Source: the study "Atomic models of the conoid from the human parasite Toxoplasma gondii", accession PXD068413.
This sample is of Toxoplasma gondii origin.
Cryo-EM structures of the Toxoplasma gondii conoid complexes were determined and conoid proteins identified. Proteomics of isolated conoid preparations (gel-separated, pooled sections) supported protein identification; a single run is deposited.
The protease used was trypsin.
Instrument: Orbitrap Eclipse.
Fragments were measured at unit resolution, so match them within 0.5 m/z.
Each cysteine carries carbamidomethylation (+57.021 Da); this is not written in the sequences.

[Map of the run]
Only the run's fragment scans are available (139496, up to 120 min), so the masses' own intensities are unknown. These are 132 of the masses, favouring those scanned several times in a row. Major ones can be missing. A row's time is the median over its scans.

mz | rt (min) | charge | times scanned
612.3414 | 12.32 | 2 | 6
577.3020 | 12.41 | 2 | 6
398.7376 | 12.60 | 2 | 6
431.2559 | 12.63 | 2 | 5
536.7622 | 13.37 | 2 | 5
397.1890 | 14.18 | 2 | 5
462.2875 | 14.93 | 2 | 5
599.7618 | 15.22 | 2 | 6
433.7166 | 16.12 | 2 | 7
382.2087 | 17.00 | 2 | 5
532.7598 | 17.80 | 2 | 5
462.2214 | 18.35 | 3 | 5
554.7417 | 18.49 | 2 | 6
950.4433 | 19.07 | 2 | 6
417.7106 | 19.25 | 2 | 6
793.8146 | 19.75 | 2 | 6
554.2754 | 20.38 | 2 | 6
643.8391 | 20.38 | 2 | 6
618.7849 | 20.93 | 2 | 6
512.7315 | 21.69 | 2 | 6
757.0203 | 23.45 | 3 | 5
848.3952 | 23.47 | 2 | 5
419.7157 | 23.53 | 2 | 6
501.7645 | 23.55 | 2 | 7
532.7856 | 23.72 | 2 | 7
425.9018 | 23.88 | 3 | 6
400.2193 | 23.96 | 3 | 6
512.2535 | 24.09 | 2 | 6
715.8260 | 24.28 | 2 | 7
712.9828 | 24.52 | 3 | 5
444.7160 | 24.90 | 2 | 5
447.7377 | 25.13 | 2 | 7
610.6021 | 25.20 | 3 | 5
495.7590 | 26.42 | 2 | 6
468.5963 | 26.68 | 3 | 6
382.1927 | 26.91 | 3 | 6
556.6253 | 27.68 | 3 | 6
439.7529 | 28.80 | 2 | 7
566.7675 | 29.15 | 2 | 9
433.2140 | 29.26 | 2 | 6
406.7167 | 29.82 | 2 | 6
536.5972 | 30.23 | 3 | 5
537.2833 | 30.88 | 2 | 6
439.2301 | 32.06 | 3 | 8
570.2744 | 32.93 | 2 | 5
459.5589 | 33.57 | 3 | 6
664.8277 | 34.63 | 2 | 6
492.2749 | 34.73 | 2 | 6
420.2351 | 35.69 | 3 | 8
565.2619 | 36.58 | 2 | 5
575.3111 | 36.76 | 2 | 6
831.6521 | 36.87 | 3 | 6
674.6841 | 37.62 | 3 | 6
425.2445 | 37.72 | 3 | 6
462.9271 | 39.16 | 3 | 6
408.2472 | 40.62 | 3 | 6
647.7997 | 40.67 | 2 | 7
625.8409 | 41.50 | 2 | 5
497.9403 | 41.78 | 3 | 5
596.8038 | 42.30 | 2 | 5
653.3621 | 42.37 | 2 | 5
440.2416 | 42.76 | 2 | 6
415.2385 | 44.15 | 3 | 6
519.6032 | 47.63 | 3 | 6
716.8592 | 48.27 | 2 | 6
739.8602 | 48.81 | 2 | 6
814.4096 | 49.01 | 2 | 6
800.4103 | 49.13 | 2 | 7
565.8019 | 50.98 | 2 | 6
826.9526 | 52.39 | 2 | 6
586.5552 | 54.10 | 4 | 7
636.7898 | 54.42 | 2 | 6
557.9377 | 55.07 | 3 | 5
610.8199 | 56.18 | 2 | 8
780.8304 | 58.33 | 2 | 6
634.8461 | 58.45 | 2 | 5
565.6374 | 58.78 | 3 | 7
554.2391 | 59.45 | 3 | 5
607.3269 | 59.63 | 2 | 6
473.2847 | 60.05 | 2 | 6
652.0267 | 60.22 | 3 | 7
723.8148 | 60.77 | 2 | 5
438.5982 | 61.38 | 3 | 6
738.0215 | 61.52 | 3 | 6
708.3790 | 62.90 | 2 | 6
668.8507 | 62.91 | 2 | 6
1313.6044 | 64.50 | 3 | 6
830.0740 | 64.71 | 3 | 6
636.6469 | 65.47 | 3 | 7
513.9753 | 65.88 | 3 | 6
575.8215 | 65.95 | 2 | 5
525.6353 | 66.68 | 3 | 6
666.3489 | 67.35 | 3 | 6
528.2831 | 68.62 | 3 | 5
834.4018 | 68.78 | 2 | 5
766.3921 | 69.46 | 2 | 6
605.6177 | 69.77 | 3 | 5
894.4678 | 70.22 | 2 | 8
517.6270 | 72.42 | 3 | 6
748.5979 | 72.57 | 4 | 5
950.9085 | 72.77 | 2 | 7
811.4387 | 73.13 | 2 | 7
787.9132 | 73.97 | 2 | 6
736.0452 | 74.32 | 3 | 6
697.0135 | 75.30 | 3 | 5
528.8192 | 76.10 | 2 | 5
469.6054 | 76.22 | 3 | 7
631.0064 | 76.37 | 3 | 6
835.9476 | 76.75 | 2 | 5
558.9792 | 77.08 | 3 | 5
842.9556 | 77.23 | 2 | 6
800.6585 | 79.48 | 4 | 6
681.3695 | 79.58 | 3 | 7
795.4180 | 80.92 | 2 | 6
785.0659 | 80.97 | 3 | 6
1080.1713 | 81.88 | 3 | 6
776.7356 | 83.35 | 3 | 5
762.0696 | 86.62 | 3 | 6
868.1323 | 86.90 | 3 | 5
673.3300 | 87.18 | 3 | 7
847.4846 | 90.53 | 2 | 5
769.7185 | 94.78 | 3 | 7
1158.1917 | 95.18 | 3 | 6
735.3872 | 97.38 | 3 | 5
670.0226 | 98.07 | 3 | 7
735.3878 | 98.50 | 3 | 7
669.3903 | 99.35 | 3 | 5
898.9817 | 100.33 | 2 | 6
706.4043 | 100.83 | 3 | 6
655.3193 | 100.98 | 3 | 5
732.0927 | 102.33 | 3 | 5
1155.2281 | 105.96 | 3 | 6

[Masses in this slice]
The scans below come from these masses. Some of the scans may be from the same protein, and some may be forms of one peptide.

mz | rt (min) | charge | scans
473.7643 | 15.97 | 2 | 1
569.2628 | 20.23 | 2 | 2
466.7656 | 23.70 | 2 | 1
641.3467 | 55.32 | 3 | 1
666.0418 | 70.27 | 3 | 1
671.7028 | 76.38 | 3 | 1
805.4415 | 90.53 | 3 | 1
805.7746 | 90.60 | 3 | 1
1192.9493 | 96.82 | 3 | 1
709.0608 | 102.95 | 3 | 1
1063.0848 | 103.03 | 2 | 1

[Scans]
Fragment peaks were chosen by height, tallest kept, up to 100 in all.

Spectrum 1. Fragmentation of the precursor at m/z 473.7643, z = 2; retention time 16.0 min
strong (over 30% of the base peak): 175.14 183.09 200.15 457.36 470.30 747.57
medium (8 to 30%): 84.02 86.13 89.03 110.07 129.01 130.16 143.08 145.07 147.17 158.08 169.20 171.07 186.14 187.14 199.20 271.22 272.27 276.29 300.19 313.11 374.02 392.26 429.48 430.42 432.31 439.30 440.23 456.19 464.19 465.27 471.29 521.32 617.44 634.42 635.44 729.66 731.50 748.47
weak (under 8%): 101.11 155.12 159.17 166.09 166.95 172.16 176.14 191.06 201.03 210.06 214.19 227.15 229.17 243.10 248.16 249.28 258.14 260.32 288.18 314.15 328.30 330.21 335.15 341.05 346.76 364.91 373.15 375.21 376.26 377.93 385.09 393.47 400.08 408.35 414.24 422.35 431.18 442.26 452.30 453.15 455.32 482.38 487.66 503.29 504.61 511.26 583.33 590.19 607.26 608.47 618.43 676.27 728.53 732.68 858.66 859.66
Peptide: AQLIEGSTK
Reliability: 0.99
Marked peaks:
immonium L/I 86.13
y1 147.17
b2-NH3 183.09
b2 200.15
y2 248.16
b3 313.11
y3 335.15
y4 392.26
b4-H2O 408.35
y5-H2O 503.29
y5 521.32
y6 634.42
y6 iso1 635.44
y7 747.57
y7 iso1 748.47

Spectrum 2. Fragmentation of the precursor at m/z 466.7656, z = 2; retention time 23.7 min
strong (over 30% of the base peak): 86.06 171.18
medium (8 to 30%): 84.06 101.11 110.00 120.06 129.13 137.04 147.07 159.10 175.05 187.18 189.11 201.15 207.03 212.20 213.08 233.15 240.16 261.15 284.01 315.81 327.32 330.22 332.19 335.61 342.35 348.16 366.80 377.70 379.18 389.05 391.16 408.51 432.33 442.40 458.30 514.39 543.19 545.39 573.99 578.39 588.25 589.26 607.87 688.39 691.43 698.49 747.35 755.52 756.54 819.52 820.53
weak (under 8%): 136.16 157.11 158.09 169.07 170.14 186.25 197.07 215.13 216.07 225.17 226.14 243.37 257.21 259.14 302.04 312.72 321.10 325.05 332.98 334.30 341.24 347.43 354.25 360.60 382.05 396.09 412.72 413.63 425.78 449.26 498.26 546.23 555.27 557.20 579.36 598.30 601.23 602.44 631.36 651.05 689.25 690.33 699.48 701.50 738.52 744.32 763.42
Peptide: LGAIM[+15.9949]VGQK
Reliability: 0.99
Marked peaks:
y1-H2O 129.13
y1 147.07
b2 171.18
y2-H2O 257.21
y3 332.19
y5 578.39
y5 iso1 579.36
y6 691.43
y8 819.52

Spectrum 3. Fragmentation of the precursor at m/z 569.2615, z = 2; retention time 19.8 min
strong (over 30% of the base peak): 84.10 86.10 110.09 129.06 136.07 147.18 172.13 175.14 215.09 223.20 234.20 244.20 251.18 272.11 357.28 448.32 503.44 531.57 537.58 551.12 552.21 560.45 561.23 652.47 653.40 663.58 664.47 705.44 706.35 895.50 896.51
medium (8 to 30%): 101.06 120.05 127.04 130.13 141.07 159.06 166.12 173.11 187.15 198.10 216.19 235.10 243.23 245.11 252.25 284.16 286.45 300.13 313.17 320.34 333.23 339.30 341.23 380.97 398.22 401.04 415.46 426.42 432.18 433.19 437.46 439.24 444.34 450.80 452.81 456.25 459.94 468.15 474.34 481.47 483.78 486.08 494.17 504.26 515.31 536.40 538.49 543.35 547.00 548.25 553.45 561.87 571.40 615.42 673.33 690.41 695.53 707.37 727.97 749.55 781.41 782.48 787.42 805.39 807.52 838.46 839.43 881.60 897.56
Peptide: GGGAGGEGFDVSK
Reliability: 0.99
Marked peaks:
immonium F 120.05
y1 147.18
b3 172.13
y2 234.20
b4 243.23
b5 300.13
y3 333.23
b6 357.28
y4 448.32
y10 2+ 483.78
b8 543.35
parent-H2O 2+ 560.45
y6 652.47
b9 690.41
y7 781.41
b10 805.39
y8 838.46
y9 895.50
y9 iso1 896.51

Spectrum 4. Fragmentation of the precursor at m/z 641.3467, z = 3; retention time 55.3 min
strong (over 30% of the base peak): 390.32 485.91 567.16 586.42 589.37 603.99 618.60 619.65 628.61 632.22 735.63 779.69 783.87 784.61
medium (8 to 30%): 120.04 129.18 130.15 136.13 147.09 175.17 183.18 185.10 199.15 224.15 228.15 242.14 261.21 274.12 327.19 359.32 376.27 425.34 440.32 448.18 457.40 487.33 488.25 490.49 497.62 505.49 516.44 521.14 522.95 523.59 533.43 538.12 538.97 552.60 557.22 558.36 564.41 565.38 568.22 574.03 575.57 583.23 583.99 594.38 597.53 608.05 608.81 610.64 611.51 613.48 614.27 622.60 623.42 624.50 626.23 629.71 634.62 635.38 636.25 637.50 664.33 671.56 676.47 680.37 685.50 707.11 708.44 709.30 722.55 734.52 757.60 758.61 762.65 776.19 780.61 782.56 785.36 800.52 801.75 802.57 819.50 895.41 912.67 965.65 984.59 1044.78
Peptide: VGKDHELVDEDVVQIVK
Reliability: 0.99
Marked peaks:
a2 or y1-H2O 129.18
y1 147.09
y3 359.32
b7 2+ 390.32
y4 487.33
b9 2+ 497.62
y9 2+ 522.95
y5 586.42
y15 3+ 589.37
y11 2+ 628.61
y6 685.50
b14 2+ or y7-H2O 782.56
y7 800.52
y14 2+ 819.50

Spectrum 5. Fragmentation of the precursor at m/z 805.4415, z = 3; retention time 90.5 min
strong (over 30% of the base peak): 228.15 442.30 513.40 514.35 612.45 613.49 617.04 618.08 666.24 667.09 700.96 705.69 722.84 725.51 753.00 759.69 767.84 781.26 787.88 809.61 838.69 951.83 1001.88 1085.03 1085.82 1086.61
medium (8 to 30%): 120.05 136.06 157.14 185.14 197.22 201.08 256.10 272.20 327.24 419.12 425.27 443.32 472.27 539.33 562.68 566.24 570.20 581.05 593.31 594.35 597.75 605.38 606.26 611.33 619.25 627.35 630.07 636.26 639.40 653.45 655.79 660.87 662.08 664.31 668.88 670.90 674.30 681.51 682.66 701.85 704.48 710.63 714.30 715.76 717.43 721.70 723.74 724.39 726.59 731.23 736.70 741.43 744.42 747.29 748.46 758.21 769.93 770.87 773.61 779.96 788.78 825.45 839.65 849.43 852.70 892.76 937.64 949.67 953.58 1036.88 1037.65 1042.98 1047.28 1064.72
Peptide: ASSPAVGDIVHANEEVLLVAGLPR
Reliability: 0.99
Marked peaks:
y1-H2O 157.14
b3-H2O 228.15
y2 272.20
y4-NH3 425.27
y4 442.30
y5 513.40
y6 612.45
y6 iso1 613.49
y7 725.51
y7 iso1 726.59
y22 3+ 753.00
y14 2+ 759.69
y8 838.69
y8 iso1 839.65
y9 937.64
y18 2+ or b19 2+ 951.83
y20 2+ 1036.88
y21 2+ 1085.03

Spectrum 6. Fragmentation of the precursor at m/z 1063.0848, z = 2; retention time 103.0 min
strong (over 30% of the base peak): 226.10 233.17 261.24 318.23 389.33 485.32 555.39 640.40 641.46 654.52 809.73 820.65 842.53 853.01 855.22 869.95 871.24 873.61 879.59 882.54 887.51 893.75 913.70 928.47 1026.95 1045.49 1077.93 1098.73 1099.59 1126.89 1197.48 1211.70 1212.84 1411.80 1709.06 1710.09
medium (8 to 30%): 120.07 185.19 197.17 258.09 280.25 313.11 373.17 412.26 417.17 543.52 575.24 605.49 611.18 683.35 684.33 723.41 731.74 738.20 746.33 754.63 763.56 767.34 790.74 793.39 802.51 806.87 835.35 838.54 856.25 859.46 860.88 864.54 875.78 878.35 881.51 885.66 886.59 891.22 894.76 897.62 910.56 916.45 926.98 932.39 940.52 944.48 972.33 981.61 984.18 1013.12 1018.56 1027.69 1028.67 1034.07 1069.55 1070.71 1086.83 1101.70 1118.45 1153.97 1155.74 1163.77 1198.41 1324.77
Peptide: FLGVPLSSLIANASDPVATPR
Reliability: 0.99
Marked peaks:
a2 233.17
b2 261.24
b3 318.23
y3 373.17
a4 389.33
b4 417.17
y5 543.52
y6 640.40
y6 iso1 641.46
y8 842.53
y17 2+ 855.22
y9 913.70
b10 or y10 1027.69
y11 or b11 1098.73
y12 1211.70
y13 1324.77
y14 1411.80
y17 1709.06
y17 iso1 1710.09

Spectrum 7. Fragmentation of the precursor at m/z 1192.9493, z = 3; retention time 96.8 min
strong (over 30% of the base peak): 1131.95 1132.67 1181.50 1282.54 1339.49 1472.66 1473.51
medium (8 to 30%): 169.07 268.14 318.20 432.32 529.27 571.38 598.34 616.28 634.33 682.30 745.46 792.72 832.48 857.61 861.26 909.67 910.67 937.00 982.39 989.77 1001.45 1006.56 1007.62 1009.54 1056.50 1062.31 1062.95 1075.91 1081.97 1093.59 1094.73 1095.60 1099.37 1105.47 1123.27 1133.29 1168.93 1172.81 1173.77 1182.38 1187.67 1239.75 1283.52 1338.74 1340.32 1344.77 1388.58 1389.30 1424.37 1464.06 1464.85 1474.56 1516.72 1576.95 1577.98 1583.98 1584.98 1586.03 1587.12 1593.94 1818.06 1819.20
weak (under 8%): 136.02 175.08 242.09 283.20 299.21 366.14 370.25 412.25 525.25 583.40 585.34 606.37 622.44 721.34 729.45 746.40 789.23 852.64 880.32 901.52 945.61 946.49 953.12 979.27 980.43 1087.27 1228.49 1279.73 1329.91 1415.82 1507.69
Peptide: YTAGPGSPAVLSDVPFLSPHPAATAGGLLSPSEGLSR
Reliability: 0.99
Marked peaks:
y1 175.08
b3-H2O 318.20
y4 432.32
b6-H2O 529.27
a7 606.37
b7-H2O 616.28
y13 2+ 622.44
b7 634.33
y7 745.46
y7 iso1 746.40
y17 2+ 792.72
y8 832.48
y18 2+ 861.26
b18 2+ 880.32
b10 901.52
y19 2+ 909.67
y9 945.61
y20 2+ 953.12
y21 2+ 1009.54
y33 3+ 1062.31
b22 2+ 1081.97
y23 2+ 1131.95
y36-H2O 3+ 1132.67
y12 or y24-NH3 2+ 1172.81
y24 2+ 1181.50
y26 2+ 1282.54
y27-H2O 2+ 1329.91
y27 2+ 1338.74
y14 1344.77
y28 2+ 1388.58
y15 1415.82
y30 2+ 1472.66
y17 1583.98
y17 iso1 1584.98
y19 1818.06
y19 iso1 1819.20

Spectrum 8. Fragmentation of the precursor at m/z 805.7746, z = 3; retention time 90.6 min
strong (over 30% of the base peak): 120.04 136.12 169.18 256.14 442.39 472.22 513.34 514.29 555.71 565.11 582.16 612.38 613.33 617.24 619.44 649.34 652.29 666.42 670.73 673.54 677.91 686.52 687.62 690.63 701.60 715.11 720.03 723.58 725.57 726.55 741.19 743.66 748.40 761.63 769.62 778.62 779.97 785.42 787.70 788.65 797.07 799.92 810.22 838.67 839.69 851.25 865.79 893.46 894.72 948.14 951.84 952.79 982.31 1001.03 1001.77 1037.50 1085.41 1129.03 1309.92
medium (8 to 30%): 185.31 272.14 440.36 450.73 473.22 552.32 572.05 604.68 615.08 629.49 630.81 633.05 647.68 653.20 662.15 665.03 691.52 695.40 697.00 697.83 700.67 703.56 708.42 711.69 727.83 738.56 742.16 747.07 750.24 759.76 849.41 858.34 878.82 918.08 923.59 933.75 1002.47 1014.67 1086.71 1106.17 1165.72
Peptide: ASSPAVGDIVHANEEVLLVAGLPR isolated at M+1
Reliability: 0.98
Marked peaks:
y2 272.14
y4 442.39
b6 or y5 513.34
b7-H2O 552.32
y6 612.38
y7-NH3 708.42
y7 725.57
y14 2+ 759.76
y8 838.67
y16 2+ 865.79
y18 2+ or b19 2+ 951.84
y19 2+ 1001.03
y21 2+ 1085.41
y22 2+ 1129.03
y12 1309.92

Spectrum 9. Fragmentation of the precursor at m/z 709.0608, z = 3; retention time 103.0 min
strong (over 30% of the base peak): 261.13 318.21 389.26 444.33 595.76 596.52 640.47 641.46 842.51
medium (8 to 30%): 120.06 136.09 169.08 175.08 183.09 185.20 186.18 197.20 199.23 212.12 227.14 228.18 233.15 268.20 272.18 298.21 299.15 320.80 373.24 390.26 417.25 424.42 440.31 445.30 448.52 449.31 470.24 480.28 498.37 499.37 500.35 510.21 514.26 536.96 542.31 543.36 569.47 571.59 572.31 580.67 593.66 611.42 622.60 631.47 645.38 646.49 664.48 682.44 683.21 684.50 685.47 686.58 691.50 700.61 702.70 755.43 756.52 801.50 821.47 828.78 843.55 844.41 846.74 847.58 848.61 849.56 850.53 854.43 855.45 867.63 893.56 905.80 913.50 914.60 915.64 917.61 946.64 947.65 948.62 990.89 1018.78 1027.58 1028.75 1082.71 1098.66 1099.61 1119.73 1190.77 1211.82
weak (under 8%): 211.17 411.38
The same neutral mass as scan 6, in a different charge state and at about the same time. Shared peaks include that scan's b2, b3, b4, y3, y5, y6, y8 and y9.
Peptide: FLGVPLSSLIANASDPVATPR
Reliability: 0.99
Marked peaks:
y1 175.08
a2 233.15
b2 261.13
y2 272.18
b3 318.21
y3 373.24
a4 389.26
b4 417.25
y4 444.33
y4 iso1 445.30
y5 543.36
y6 640.47
y6 iso1 641.46
y7 755.43
y7 iso1 756.52
b8 801.50
y8 842.51
y8 iso1 843.55
y9 913.50
b9 914.60
b9 iso1 915.64
y10 or b10 1027.58
b11 or y11 1098.66

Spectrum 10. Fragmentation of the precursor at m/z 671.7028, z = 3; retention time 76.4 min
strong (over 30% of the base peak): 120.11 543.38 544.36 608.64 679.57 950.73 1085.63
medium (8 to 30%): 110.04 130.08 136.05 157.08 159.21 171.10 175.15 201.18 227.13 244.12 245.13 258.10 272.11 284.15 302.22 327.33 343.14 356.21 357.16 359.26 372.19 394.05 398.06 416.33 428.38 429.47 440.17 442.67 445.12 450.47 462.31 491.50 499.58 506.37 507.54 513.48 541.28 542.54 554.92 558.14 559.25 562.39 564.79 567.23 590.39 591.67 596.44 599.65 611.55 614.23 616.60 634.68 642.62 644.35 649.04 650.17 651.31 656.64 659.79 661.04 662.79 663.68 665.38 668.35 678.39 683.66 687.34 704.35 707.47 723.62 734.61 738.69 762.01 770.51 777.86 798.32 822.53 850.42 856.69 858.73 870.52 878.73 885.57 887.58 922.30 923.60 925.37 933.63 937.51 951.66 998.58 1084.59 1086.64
Peptide: IGSFERPPPFSAAIPASLR
Reliability: 0.99
Marked peaks:
immonium F 120.11
b2 171.10
y1 175.15
b3 258.10
b9 2+ 491.50
y5 543.38
y5 iso1 544.36
b10 2+ 564.79
b11 2+ 608.64
y12 2+ 614.23
y6 656.64
b13 2+ 679.57
y16 2+ 878.73
y9 885.57
y17 2+ 922.30
y18 2+ 950.73

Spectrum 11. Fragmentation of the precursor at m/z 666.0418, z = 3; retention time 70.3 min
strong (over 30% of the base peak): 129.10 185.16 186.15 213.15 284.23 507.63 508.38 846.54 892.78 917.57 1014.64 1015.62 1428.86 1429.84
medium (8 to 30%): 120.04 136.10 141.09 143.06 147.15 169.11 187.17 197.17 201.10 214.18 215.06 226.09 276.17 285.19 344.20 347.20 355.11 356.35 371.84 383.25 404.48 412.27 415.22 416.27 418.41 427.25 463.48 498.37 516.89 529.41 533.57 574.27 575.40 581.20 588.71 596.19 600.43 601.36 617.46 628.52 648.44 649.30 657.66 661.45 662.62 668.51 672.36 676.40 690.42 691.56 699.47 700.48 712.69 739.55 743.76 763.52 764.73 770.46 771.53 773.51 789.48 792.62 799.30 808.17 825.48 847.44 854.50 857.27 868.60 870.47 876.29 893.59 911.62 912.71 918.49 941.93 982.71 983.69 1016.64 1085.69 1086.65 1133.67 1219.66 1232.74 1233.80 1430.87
Peptide: LVAVGKPVFAPAGVDLDAEK
Reliability: 0.99
Marked peaks:
immonium F 120.04
y1-H2O 129.10
y1 147.15
a2 185.16
b2 213.15
y2 276.17
b3 284.23
y3 347.20
y10 2+ 507.63
y5 575.40
y6 690.42
y7 789.48
b17 2+ 825.48
y8 846.54
y8 iso1 847.44
y17 2+ 857.27
y18 2+ 892.78
b9 911.62
y9 917.57
y9 iso1 918.49
b10 982.71
b10 iso1 983.69
y10 1014.64
y10 iso1 1015.62
y11 1085.69
y11 iso1 1086.65
y12 1232.74
y14 1428.86
y14 iso1 1429.84

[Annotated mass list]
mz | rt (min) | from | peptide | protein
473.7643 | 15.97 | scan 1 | AQLIEGSTK | Developmentally-regulated GTP-binding protein 1 (A0A125YSF2)
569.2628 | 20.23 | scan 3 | GGGAGGEGFDVSK | Developmentally-regulated GTP-binding protein 1 (A0A125YSF2)
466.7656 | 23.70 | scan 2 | LGAIM[+15.9949]VGQK | C3H1-type domain-containing protein (A0A125YG75)
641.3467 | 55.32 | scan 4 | VGKDHELVDEDVVQIVK | Developmentally-regulated GTP-binding protein 1 (A0A125YSF2)
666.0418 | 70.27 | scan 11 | LVAVGKPVFAPAGVDLDAEK | Spc97 / Spc98 family protein (S8GD76)
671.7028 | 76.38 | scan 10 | IGSFERPPPFSAAIPASLR | Spc97 / Spc98 family protein (S8GD76)
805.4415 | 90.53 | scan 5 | ASSPAVGDIVHANEEVLLVAGLPR | Spc97 / Spc98 family protein (S8GD76)
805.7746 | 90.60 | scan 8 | ASSPAVGDIVHANEEVLLVAGLPR isolated at M+1 | Spc97 / Spc98 family protein (S8GD76)
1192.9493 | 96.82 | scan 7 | YTAGPGSPAVLSDVPFLSPHPAATAGGLLSPSEGLSR | C3H1-type domain-containing protein (A0A125YG75)
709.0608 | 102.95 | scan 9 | FLGVPLSSLIANASDPVATPR | Spc97 / Spc98 family protein (S8GD76)
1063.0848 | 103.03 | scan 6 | FLGVPLSSLIANASDPVATPR | Spc97 / Spc98 family protein (S8GD76)

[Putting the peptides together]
- Scans 1, 3 and 4: 3 peptides of Developmentally-regulated GTP-binding protein 1 (TGME49_244310, A0A125YSF2). These scans cover residues 39-47, 49-61 and 350-366 of its 367 residues.
- Scans 2 and 7: 2 peptides of C3H1-type domain-containing protein (TGME49_308870, A0A125YG75). These scans cover residues 47-55 and 379-415 of its 693 residues.
- Scans 5, 6, 8, 9, 10 and 11: 4 peptides of Spc97 / Spc98 family protein (TGME49_263510, S8GD76). These scans cover residues 192-215, 396-415, 500-520 and 1614-1632 of its 1877 residues.